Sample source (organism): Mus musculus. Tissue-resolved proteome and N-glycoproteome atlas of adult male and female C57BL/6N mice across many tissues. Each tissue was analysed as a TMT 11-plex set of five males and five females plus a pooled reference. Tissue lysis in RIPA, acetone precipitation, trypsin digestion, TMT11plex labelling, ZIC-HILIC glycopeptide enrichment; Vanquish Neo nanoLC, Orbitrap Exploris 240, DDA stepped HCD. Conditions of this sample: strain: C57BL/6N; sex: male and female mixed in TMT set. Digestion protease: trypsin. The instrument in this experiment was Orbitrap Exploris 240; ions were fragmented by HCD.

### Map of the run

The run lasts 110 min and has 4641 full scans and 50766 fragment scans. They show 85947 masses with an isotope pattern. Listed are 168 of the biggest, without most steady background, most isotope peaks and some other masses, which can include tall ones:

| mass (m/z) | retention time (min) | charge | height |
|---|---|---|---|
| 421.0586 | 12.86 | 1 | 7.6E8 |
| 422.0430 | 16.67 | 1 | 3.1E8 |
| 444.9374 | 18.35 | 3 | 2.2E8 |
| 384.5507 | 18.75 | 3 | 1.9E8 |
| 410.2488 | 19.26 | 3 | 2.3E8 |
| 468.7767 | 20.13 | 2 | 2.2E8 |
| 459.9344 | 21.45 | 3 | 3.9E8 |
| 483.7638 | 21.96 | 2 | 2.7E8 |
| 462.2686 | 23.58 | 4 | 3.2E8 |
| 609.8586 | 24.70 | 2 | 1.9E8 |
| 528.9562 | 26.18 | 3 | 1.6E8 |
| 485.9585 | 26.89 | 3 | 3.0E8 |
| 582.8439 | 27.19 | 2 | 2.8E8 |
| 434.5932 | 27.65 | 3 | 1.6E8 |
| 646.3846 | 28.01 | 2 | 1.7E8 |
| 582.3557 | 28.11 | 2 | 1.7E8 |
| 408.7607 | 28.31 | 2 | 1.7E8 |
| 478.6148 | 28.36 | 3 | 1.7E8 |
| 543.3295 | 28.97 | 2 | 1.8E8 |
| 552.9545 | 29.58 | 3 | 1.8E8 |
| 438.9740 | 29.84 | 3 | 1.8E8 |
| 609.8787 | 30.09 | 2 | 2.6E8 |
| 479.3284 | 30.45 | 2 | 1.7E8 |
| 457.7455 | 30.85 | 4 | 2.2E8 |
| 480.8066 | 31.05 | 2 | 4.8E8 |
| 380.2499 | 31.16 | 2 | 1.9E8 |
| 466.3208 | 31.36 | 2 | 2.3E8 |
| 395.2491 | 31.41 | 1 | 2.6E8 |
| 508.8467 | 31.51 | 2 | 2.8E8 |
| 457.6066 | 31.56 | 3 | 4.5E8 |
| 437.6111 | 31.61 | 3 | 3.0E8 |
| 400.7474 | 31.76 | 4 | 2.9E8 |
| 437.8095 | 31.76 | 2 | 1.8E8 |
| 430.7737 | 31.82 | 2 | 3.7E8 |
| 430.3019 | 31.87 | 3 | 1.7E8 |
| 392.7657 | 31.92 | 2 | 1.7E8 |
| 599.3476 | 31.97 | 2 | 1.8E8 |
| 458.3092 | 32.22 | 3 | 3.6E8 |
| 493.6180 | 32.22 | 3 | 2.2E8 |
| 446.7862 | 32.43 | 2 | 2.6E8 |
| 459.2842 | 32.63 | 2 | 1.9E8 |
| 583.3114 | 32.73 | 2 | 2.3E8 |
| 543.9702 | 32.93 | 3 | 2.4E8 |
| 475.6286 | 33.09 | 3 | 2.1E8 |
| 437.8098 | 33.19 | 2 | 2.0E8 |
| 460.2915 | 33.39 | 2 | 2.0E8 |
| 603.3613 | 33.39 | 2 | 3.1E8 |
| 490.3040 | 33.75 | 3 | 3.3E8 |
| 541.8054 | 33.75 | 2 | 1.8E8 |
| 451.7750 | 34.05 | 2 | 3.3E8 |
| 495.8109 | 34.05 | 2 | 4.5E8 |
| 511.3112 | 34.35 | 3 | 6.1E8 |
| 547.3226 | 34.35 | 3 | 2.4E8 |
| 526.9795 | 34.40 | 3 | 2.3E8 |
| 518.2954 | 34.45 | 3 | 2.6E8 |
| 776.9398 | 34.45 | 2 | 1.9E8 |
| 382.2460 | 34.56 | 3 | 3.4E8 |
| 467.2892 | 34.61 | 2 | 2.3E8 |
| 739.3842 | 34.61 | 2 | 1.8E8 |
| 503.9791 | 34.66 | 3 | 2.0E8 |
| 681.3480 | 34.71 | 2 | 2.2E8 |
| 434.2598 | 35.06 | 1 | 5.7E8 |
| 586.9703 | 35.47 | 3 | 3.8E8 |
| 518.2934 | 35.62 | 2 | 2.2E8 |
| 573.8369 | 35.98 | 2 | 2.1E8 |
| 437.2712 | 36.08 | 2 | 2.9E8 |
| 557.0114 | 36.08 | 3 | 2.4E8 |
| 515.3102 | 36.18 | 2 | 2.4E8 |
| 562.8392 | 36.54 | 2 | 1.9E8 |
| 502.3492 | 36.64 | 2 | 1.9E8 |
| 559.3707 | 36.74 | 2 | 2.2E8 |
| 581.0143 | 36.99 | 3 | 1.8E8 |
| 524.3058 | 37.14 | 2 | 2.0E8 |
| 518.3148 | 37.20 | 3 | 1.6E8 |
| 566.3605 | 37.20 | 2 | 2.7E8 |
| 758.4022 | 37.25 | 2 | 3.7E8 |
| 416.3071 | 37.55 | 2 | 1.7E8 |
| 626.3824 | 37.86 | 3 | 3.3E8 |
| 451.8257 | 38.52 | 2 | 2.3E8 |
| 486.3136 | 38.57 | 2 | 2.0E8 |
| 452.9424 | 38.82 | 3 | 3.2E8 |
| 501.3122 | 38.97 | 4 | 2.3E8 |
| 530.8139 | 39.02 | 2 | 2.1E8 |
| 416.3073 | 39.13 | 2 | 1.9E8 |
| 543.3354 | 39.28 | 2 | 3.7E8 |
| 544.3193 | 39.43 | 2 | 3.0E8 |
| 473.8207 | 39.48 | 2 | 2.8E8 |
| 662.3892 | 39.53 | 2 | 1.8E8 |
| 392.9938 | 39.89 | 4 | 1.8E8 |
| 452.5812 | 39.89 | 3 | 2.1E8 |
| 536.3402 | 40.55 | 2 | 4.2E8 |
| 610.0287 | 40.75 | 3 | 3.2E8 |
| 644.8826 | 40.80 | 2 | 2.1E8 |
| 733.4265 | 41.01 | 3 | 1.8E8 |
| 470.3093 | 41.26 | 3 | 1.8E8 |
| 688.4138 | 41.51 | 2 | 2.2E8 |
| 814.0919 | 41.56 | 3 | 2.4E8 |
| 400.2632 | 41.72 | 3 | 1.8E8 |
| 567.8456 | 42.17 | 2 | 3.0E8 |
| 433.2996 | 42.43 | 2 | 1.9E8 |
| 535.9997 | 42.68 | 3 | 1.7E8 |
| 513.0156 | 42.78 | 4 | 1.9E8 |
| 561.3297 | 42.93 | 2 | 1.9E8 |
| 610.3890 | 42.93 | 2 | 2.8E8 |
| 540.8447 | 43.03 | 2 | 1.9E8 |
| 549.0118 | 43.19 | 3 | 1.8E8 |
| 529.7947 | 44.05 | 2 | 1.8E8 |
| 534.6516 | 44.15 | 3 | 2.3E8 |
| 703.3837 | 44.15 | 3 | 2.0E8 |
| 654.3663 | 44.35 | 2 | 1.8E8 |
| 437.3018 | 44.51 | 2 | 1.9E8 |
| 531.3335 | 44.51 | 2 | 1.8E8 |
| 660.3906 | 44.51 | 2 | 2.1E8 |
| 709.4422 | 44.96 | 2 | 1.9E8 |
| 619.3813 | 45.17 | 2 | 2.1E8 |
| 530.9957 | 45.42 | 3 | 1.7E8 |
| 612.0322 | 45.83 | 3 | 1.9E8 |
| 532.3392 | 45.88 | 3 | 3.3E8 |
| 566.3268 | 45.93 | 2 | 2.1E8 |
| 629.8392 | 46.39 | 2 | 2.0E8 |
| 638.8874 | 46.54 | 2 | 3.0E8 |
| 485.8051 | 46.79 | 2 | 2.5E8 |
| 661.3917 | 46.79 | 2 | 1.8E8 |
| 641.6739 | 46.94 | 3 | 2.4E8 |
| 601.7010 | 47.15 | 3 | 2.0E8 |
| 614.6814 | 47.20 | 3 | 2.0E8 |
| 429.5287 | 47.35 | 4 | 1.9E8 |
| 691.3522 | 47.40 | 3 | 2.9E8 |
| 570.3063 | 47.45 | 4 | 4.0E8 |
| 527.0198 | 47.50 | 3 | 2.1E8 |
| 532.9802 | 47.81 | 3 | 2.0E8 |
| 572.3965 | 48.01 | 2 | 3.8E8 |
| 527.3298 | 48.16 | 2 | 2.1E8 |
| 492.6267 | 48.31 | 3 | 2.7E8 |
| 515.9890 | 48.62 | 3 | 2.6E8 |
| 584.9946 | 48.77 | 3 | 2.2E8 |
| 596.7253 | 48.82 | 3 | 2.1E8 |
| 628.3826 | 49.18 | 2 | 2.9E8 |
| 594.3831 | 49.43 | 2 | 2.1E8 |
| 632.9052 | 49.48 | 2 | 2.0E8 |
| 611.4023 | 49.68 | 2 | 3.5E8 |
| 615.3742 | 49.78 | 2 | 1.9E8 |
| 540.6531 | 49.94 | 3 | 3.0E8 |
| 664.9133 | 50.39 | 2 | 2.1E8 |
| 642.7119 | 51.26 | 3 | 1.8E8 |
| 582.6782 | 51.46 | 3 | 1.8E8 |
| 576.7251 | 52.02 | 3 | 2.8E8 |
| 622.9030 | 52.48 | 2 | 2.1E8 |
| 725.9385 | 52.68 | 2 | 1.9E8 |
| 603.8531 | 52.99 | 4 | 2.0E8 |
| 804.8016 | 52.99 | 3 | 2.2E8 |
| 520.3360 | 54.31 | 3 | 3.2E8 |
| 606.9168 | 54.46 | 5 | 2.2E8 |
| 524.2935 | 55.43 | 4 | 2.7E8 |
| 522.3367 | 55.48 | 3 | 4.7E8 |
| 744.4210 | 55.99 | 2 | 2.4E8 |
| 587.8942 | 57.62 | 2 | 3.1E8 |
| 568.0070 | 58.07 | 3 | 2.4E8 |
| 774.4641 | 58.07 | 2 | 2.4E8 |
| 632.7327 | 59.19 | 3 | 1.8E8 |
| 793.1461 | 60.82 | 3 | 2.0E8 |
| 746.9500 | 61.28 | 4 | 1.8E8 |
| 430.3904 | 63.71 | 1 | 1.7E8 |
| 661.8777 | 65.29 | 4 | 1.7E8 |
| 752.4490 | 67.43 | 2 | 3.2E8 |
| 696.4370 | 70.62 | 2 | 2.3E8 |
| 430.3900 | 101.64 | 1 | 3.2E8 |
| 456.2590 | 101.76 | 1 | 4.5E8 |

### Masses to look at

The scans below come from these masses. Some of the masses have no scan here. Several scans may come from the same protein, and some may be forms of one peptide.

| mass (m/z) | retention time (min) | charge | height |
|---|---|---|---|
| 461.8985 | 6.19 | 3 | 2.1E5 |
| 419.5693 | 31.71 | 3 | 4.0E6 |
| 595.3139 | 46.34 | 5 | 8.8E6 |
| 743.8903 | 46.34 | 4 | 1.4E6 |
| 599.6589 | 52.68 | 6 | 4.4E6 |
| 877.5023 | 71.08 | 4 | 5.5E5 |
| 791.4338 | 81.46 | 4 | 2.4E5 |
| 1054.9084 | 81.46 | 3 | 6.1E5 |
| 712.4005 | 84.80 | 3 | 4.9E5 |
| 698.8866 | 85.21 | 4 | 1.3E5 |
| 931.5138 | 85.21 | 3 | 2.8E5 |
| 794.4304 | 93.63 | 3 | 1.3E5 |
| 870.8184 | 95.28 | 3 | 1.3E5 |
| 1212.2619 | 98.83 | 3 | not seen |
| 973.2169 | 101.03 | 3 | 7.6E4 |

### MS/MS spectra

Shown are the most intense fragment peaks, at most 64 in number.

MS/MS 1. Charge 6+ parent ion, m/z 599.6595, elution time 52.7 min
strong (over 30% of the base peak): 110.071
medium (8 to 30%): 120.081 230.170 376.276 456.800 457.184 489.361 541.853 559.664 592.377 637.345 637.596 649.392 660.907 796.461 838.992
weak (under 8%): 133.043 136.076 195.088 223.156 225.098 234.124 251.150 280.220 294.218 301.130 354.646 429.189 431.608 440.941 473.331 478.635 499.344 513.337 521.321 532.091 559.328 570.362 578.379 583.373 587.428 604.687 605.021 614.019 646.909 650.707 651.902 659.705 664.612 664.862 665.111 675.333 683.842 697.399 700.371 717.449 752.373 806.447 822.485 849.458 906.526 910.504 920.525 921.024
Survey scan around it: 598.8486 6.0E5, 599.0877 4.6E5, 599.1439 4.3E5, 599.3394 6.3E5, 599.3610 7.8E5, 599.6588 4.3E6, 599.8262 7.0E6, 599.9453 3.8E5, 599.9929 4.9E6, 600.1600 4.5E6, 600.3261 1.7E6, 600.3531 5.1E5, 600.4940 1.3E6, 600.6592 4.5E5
Putative peptide: (tmt)-K(tmt)PVELGTHLQDYHIHGFDHNFC(cam)LK(tmt)
Conf.: 99%
Lower-ranked matches: nothing close
From: Galactose mutarotase (Galm, Q8K157)
Ion assignments: 110.071 H immonium, 376.276 y_1, 489.361 y_2, 649.392 y_3, 559.664 b_11^3, 592.377 b_7^2, 230.170 whole tag, 120.081 F immonium, 541.853 b_6^2, 838.992 b_11^2, 456.800 b_4^2, 660.907 b_8^2, 796.461 y_4, 457.184 int(HGFD), 294.218 b_1^2, 583.373 b_7-H2O^2, 921.024 b_12^2 13C, 136.076 Y immonium, 849.458 b_18^3, 752.373 y_10^2, 659.705 b_13^3, 920.525 b_12^2, 587.428 b_1, 614.019 b_12^3, 521.321 b_10^3, 251.150 int(HL), 910.504 y_5, 717.449 b_9^2, 440.941 b_8^3, 133.043 C(cam) immonium, 223.156 int(HL-CO), 683.842 y_9^2, 651.902 b_8-H2O^2, 697.399 b_14^3, 675.333 y_9-NH3^2, 478.635 b_9^3, 513.337 b_5^2, 301.130 int(YH), 195.088 int(HG)

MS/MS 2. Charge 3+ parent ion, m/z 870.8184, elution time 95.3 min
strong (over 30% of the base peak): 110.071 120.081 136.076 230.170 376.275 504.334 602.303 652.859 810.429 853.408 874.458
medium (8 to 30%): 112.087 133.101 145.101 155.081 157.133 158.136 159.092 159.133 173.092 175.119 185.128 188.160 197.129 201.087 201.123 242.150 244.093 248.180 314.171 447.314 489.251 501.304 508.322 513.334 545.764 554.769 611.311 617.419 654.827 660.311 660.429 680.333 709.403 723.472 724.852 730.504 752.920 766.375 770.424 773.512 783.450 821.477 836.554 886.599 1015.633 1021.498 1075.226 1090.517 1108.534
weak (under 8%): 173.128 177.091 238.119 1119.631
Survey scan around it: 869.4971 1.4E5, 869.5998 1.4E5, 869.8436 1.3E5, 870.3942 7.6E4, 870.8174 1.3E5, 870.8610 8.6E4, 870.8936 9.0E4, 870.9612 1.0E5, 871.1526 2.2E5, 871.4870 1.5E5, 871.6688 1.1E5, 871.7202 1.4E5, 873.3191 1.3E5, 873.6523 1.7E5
Putative peptide: (tmt)-NVC(cam)YSPASISSALAMVLLGAK(tmt)
Conf.: 90%
Lower-ranked matches: nothing close
From: Leukocyte elastase inhibitor (Serpinb9, O08797)
Ion assignments: 230.170 whole tag, 504.334 y_3, 376.275 y_1, 136.076 Y immonium, 853.408 b_5, 447.314 y_2, 617.419 y_4, 1090.517 b_8-H2O, 1021.498 b_7, 730.504 y_5, 242.150 int(LGA), 766.375 b_4, 1108.534 b_8

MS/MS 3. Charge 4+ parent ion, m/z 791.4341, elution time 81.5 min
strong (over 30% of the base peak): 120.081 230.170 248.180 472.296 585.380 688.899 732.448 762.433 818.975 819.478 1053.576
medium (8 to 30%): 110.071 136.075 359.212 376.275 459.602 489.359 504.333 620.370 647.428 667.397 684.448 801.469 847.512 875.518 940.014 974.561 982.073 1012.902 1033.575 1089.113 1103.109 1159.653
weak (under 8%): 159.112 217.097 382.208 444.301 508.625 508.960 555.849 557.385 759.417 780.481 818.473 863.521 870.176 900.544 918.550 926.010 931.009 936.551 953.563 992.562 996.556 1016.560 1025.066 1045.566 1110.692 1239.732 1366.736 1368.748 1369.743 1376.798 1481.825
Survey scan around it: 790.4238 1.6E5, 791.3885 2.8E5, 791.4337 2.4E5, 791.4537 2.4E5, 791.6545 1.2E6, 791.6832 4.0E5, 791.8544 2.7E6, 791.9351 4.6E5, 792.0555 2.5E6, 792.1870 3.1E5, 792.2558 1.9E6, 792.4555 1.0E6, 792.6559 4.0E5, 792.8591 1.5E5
Putative peptide: (tmt)-ILEVYTTQPGVQFYTGNFLDGTLK(tmt)
Conf.: 90%
Lower-ranked matches: nothing close
From: Galactose mutarotase (Galm, Q8K157)
Ion assignments: 585.380 b_3, 120.081 F immonium, 230.170 whole tag, 376.275 y_1, 136.075 Y immonium, 684.448 b_4, 647.428 y_4, 489.359 y_2, 847.512 b_5, 1159.653 b_8-H2O, 557.385 a_3, 382.208 int(QPGV)

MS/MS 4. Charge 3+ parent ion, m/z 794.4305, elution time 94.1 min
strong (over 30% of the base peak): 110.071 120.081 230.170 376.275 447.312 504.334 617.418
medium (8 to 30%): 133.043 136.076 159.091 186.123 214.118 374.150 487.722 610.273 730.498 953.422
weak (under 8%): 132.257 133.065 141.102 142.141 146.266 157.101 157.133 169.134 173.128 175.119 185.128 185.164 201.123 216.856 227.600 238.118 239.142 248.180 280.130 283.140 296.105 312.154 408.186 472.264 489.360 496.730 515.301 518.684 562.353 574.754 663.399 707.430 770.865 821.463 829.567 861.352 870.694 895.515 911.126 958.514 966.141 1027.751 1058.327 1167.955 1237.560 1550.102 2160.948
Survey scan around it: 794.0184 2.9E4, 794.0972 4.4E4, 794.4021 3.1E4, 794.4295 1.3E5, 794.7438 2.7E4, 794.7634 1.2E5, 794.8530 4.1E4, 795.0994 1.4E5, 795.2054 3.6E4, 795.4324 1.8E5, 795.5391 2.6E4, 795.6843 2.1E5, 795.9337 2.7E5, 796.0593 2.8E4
Compared with scan 2, the neutral mass is about 229.16 Da lighter. Shared peaks include that scan's y_1, y_2, y_3, y_4 and y_5.
Putative peptide: NVC(cam)YSPASISSALAMVLLGAK(tmt)
Conf.: 90%
Lower-ranked matches: nothing close
From: Leukocyte elastase inhibitor (Serpinb9, O08797)
Ion assignments: 504.334 y_3, 376.275 y_1, 447.312 y_2, 617.418 y_4, 230.170 whole tag, 730.498 y_5, 214.118 b_2, 186.123 a_2, 136.076 Y immonium, 133.043 C(cam) immonium, 374.150 b_3, 185.128 int(AL), 861.352 b_8-H2O, 157.133 int(AL-CO), 1237.560 b_12, 201.123 int(SI), 829.567 y_6, 173.128 int(SI-CO)

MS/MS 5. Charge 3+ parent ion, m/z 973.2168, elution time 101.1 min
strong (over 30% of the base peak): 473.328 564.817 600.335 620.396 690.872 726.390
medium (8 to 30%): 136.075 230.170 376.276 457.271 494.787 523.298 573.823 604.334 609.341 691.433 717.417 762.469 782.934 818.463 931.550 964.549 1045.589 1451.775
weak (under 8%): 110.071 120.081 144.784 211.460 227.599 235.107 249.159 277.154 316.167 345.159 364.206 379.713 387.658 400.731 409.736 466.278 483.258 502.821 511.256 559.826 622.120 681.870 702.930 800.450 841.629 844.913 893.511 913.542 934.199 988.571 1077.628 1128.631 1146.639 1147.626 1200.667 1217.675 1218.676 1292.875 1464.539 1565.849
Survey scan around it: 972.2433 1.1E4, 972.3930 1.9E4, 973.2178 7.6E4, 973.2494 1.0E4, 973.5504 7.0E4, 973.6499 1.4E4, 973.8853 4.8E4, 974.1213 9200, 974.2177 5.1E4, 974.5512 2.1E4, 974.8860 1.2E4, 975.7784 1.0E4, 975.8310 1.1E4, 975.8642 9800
Putative peptide: (tmt)-ATMALTLGGTAYAIYLLAMAAFPK(tmt)
Conf.: 99%
Lower-ranked matches: nothing close
From: Cytochrome c oxidase subunit 7A2, mitochondrial (Cox7a2, P48771)
Ion assignments: 473.328 y_2, 620.396 y_3, 691.433 y_4, 818.463 b_6, 376.276 y_1, 230.170 whole tag, 136.075 Y immonium, 717.417 b_5, 931.550 b_7, 762.469 y_5, 1045.589 b_9, 964.549 y_7, 604.334 b_4, 1451.775 b_13, 893.511 y_6, 1146.639 b_10, 120.081 F immonium, 1218.676 b_11 13C, 1217.675 b_11, 235.107 int(AY), 988.571 b_8, 511.256 int(YAIY), 800.450 b_6-H2O, 249.159 int(IY-CO), 1077.628 y_8, 277.154 int(IY), 1128.631 b_10-H2O, 345.159 int(AMAA), 913.542 b_7-H2O, 316.167 int(MAL)

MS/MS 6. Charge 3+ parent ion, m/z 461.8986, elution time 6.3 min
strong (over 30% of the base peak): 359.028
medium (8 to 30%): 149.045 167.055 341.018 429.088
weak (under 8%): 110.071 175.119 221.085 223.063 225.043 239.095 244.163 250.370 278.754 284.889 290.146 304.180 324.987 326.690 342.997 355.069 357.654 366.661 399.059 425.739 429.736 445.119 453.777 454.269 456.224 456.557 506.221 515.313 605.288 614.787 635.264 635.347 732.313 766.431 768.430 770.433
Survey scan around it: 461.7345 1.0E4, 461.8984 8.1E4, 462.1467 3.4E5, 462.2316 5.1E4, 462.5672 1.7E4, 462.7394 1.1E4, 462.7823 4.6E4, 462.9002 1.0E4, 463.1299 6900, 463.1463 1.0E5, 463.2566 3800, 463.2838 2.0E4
Putative peptide: (tmt)-REHPESEDR
Conf.: 90%
Lower-ranked matches: nothing close
From: [Pyruvate dehydrogenase [acetyl-transferring]]-phosphatase 2, mitochondrial (Pdp2, Q504M2)
Ion assignments: 175.119 y_1, 110.071 H immonium, 605.288 b_8^2, 290.146 y_2, 366.661 y_6^2, 635.347 b_3-NH3, 635.264 y_5, 732.313 y_6, 506.221 y_4, 456.224 p-NH3^3, 515.313 b_2, 357.654 y_6-H2O^2, 326.690 b_3^2

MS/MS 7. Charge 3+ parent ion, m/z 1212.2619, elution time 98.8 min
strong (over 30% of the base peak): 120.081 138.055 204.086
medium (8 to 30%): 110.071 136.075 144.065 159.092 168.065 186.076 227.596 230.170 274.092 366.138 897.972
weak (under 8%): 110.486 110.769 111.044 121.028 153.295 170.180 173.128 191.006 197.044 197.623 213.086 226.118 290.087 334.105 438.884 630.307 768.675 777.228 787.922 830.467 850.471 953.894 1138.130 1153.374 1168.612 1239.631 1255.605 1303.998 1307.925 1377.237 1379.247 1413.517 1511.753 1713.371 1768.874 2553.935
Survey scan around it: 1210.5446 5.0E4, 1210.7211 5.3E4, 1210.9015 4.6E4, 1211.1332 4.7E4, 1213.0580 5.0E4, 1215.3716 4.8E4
Putative peptide: no confident match

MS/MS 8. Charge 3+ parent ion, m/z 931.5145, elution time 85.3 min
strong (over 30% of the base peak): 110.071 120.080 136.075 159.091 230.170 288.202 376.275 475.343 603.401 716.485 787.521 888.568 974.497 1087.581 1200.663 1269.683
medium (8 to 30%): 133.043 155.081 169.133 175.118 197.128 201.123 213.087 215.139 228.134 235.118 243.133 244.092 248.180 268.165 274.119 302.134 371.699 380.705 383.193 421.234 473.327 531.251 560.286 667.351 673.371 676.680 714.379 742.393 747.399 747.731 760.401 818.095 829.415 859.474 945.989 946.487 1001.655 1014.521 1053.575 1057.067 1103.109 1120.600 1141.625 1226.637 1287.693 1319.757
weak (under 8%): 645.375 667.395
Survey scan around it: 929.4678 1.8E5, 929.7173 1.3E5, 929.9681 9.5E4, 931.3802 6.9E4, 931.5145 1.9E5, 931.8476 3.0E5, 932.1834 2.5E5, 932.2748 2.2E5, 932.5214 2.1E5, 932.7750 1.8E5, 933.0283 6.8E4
Putative peptide: (tmt)-SDQLSVDIISWGC(cam)TITALQVK(tmt)
Conf.: 99%
Lower-ranked matches: nothing close
From: Galactose mutarotase (Galm, Q8K157)
Ion assignments: 974.497 b_7, 376.275 y_1, 159.091 W immonium, 230.170 whole tag, 1087.581 b_8, 603.401 y_3, 475.343 y_2, 888.568 y_6, 716.485 y_4, 1200.663 b_9, 787.521 y_5, 1269.683 b_10-H2O, 673.371 b_4, 1287.693 b_10, 760.401 b_5, 859.474 b_6, 133.043 C(cam) immonium, 1001.655 y_7, 244.092 int(DQ), 201.123 int(LS), 742.393 b_5-H2O, 197.128 int(TI-H2O), 274.119 int(SW), 215.139 int(TI), 560.286 b_3, 228.134 int(QV), 1319.757 y_10, 302.134 int(SVD), 645.375 a_4

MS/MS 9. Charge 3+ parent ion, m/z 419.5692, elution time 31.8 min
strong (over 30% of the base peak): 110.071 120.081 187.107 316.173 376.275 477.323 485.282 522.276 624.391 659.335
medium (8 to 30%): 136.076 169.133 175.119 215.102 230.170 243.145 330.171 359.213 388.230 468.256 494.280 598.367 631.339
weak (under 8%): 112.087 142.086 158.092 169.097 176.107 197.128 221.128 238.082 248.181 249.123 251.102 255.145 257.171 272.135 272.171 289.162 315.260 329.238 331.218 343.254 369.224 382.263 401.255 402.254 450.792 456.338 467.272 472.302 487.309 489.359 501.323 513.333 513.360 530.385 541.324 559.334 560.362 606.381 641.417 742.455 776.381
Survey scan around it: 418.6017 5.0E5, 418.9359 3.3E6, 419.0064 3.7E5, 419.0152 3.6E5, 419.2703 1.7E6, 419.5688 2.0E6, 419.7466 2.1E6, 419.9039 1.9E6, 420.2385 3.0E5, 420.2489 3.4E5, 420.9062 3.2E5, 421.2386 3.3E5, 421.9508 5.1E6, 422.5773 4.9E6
Putative peptide: (tmt)-EYHLPVNR
Conf.: 99%
Lower-ranked matches: nothing close
From: Galactose mutarotase (Galm, Q8K157)
Ion assignments: 110.071 H immonium, 485.282 y_4, 522.276 b_2, 659.335 b_3, 230.170 whole tag, 359.213 b_1, 175.119 y_1, 631.339 a_3, 243.145 y_4^2, 330.171 b_3^2, 494.280 a_2, 136.076 Y immonium, 468.256 y_4-NH3, 388.230 y_3, 598.367 y_5, 169.133 int(PV-CO), 272.135 y_2-NH3, 331.218 a_1, 289.162 y_2, 197.128 int(PV), 158.092 y_1-NH3, 112.087 R-NH3 immonium, 467.272 y_4-H2O

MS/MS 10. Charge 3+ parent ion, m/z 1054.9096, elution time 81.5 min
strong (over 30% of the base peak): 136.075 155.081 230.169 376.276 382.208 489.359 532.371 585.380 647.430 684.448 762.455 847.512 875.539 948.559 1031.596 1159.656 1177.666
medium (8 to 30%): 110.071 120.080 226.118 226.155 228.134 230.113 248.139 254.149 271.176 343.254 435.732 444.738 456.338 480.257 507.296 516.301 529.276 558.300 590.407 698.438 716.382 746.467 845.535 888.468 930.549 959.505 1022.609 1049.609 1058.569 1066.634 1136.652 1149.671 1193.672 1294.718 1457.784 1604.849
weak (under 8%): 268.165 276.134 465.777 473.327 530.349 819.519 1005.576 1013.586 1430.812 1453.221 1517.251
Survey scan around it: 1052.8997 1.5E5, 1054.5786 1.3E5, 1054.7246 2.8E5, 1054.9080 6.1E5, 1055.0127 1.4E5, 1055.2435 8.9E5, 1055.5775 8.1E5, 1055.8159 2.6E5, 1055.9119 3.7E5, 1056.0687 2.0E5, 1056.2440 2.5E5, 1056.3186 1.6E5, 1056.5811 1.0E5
Same neutral mass as scan 3, in a different charge state and at about the same time. Shared peaks include scan 3's b_3, b_4, b_5, y_1, y_2 and y_4.
Putative peptide: (tmt)-ILEVYTTQPGVQFYTGNFLDGTLK(tmt)
Conf.: 99%
Lower-ranked matches: nothing close
From: Galactose mutarotase (Galm, Q8K157)
Ion assignments: 684.448 b_4, 647.430 y_4, 847.512 b_5, 585.380 b_3, 1177.666 b_8, 376.276 y_1, 762.455 y_5, 948.559 b_6, 136.075 Y immonium, 382.208 int(QPGV), 1159.656 b_8-H2O, 1031.596 b_7-H2O, 155.081 int(PG), 230.169 whole tag, 875.539 y_6, 489.359 y_2, 1193.672 y_9, 1294.718 y_10, 254.149 int(PGV), 1049.609 b_7, 343.254 b_1, 1022.609 y_7, 1457.784 y_11, 456.338 b_2, 930.549 b_6-H2O, 120.080 F immonium, 529.276 int(PGVQF), 590.407 y_3, 228.134 int(VQ), 1149.671 a_8, 230.113 int(TQ), 1136.652 y_8, 1604.849 y_12, 226.118 int(QP), 248.139 int(QF-CO), 276.134 int(QF), 819.519 a_5, 1005.576 y_7-NH3, 1430.812 b_11

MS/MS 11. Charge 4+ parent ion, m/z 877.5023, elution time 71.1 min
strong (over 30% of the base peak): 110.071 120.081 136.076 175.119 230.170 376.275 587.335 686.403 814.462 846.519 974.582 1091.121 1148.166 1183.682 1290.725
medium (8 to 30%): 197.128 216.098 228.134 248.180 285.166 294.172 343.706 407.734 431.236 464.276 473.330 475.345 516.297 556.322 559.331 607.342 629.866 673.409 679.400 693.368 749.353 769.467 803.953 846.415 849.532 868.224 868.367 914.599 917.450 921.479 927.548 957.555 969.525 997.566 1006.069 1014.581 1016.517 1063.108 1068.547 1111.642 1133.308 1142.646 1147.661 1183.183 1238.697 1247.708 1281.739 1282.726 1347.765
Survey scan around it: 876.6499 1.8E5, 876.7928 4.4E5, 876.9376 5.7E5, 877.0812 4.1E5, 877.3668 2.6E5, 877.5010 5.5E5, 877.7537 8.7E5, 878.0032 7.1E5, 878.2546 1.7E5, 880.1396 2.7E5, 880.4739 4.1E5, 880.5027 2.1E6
Putative peptide: (tmt)-GQTAVQISQALGLNK(tmt)EEGIHQGFQLLLR
Conf.: 99%
Lower-ranked matches: nothing close
From: Leukocyte elastase inhibitor (Serpinb9, O08797)
Ion assignments: 814.462 b_6, 587.335 b_4, 230.170 whole tag, 686.403 b_5, 110.071 H immonium, 1091.121 y_17^2, 120.081 F immonium, 175.119 y_1, 1148.166 y_18^2 13C, 846.519 y_7, 1290.725 y_21^2, 1183.682 y_19^2 13C, 974.582 y_8, 1111.642 y_9, 927.548 b_7, 516.297 b_3, 228.134 int(VQ), 1147.661 y_18^2, 1142.646 b_9, 1281.739 y_11, 1014.581 b_8, 1183.183 y_19^2, 216.098 int(SQ), 1006.069 y_15^2, 1238.697 y_20-NH3^2, 957.555 y_8-NH3, 556.322 y_9^2

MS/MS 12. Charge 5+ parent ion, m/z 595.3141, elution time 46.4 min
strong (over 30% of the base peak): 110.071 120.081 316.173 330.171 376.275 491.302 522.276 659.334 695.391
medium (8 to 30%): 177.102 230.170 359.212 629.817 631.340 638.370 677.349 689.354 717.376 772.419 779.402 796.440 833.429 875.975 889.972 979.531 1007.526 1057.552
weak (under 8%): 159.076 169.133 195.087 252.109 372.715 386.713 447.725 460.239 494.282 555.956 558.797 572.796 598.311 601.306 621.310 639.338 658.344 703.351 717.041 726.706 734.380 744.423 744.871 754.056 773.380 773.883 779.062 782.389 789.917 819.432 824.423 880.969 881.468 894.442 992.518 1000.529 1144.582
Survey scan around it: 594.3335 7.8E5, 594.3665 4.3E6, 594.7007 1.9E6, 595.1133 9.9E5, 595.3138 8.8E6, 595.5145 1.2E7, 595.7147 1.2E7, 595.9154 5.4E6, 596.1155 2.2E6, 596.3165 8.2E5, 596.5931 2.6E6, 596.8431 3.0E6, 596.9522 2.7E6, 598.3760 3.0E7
Against scan 9, this peptide measures about 1715.85 Da heavier. Shared peaks include that scan's b_1, b_2, b_3 and b_3^2.
Putative peptide: (tmt)-EYHLPVNREPNSLHGGFTGFDK(tmt)
Conf.: 99%
Lower-ranked matches: nothing close
From: Galactose mutarotase (Galm, Q8K157)
Ion assignments: 110.071 H immonium, 120.081 F immonium, 491.302 y_2, 659.334 b_3, 376.275 y_1, 330.171 b_3^2, 522.276 b_2, 695.391 y_4, 889.972 b_13^2, 230.170 whole tag, 638.370 y_3, 677.349 b_16^3, 796.440 y_5, 689.354 y_11-NH3^2, 359.212 b_1, 833.429 b_12^2, 772.419 b_4, 1057.552 y_8, 779.402 b_19^3 13C, 631.340 a_3, 734.380 y_18^3, 658.344 b_15^3, 824.423 b_12-H2O^2, 555.956 b_12^3, 386.713 b_4^2, 779.062 b_19^3, 252.109 int(HGG), 881.468 b_13-H2O^2 13C, 195.087 int(HG), 1000.529 y_7, 494.282 a_2, 639.338 b_14^3, 880.969 b_13-H2O^2, 159.076 int(TG), 744.423 a_4, 789.917 b_11^2

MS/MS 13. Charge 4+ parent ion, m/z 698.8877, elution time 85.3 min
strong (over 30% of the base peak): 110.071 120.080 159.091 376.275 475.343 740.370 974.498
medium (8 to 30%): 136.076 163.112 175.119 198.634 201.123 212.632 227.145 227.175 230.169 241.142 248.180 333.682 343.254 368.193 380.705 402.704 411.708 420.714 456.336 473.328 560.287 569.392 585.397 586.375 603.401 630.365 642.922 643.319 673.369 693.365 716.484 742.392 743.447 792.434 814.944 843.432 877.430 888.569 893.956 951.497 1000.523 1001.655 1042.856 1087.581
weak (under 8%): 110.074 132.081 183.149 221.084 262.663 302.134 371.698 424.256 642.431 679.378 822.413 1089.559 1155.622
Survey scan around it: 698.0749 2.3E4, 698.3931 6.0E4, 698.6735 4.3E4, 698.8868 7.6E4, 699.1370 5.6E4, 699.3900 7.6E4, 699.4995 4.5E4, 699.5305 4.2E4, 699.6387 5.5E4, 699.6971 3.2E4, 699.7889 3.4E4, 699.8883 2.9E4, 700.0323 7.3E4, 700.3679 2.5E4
The same neutral mass as scan 8, at another charge and at about the same time. Recurring here: that scan's b_7, b_8, y_1, y_2, y_3, y_4, y_6 and y_7.
Putative peptide: (tmt)-SDQLSVDIISWGC(cam)TITALQVK(tmt)
Conf.: 99%
Lower-ranked matches: nothing close
From: Galactose mutarotase (Galm, Q8K157)
Ion assignments: 974.498 b_7, 376.275 y_1, 475.343 y_2, 159.091 W immonium, 603.401 y_3, 230.169 whole tag, 888.569 y_6, 673.369 b_4, 560.287 b_3, 742.392 b_5-H2O, 1087.581 b_8, 716.484 y_4, 1001.655 y_7, 586.375 y_3-NH3, 302.134 int(SVD)

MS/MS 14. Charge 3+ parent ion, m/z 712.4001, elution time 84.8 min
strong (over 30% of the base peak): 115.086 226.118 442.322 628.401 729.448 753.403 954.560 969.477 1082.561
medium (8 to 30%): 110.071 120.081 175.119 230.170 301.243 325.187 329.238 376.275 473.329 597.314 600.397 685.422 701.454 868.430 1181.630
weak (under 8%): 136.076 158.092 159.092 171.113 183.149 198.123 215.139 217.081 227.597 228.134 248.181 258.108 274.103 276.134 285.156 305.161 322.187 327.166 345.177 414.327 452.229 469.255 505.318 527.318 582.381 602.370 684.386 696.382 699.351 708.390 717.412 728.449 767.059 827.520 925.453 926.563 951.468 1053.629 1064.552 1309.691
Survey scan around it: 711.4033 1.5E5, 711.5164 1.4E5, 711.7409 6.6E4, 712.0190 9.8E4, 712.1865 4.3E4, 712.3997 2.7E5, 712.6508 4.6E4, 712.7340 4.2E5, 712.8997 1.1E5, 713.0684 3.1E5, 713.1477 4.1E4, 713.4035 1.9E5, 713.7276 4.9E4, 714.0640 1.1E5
Putative peptide: (tmt)-VLWTPQVLTN(deam)GVQFFR
Conf.: 99%
Lower-ranked matches: nothing close
From: Galactose mutarotase (Galm, Q8K157)
Ion assignments: 729.448 b_4, 753.403 y_6, 226.118 int(PQ), 969.477 y_8, 442.322 b_2, 628.401 b_3, 1082.561 y_9, 954.560 b_6, 868.430 y_7, 230.170 whole tag, 329.238 b_1, 120.081 F immonium, 175.119 y_1, 1181.630 y_10, 701.454 a_4, 325.187 int(PQV), 597.314 y_4, 301.243 a_1, 198.123 int(PQ-CO), 926.563 a_6, 469.255 y_3, 1053.629 b_7, 322.187 y_2, 1064.552 y_9-H2O, 452.229 y_3-NH3, 305.161 y_2-NH3, 159.092 W immonium, 228.134 int(QV), 696.382 y_5, 158.092 y_1-NH3, 285.156 int(GVQ), 327.166 int(TPQ), 414.327 a_2, 215.139 int(LT), 274.103 int(TN(deam)G), 951.468 y_8-H2O, 217.081 int(TN(deam)), 276.134 int(QF), 1309.691 y_11

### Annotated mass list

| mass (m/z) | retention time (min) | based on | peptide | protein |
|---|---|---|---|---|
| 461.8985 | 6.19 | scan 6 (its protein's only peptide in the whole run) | (tmt)-REHPESEDR | Pdp2 (rests on one peptide) |
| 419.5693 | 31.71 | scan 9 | (tmt)-EYHLPVNR | Galm |
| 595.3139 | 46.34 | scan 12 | (tmt)-EYHLPVNREPNSLHGGFTGFDK(tmt) | Galm |
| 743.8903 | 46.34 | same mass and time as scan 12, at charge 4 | (tmt)-EYHLPVNREPNSLHGGFTGFDK(tmt) | Galm |
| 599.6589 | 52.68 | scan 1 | (tmt)-K(tmt)PVELGTHLQDYHIHGFDHNFC(cam)LK(tmt) | Galm |
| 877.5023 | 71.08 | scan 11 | (tmt)-GQTAVQISQALGLNK(tmt)EEGIHQGFQLLLR | Serpinb9 |
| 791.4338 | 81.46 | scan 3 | (tmt)-ILEVYTTQPGVQFYTGNFLDGTLK(tmt) | Galm |
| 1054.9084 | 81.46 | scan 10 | (tmt)-ILEVYTTQPGVQFYTGNFLDGTLK(tmt) | Galm |
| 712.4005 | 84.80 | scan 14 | (tmt)-VLWTPQVLTN(deam)GVQFFR | Galm |
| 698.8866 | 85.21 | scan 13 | (tmt)-SDQLSVDIISWGC(cam)TITALQVK(tmt) | Galm |
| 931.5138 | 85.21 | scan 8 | (tmt)-SDQLSVDIISWGC(cam)TITALQVK(tmt) | Galm |
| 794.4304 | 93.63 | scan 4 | NVC(cam)YSPASISSALAMVLLGAK(tmt) | Serpinb9 |
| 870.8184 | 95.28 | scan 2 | (tmt)-NVC(cam)YSPASISSALAMVLLGAK(tmt) | Serpinb9 |
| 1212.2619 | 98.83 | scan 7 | no label | - |
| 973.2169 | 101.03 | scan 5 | (tmt)-ATMALTLGGTAYAIYLLAMAAFPK(tmt) | Cox7a2 |

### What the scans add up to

- Scans 1, 3, 8, 9, 10, 12, 13 and 14: 6 peptides of Galactose mutarotase (Galm, Q8K157). These scans cover residues 26-46, 94-131, 226-249 and 268-291 of its 342 residues.
- Scans 2, 4 and 11: 2 peptides of Leukocyte elastase inhibitor (Serpinb9, O08797). These scans cover residues 27-75 of its 374 residues.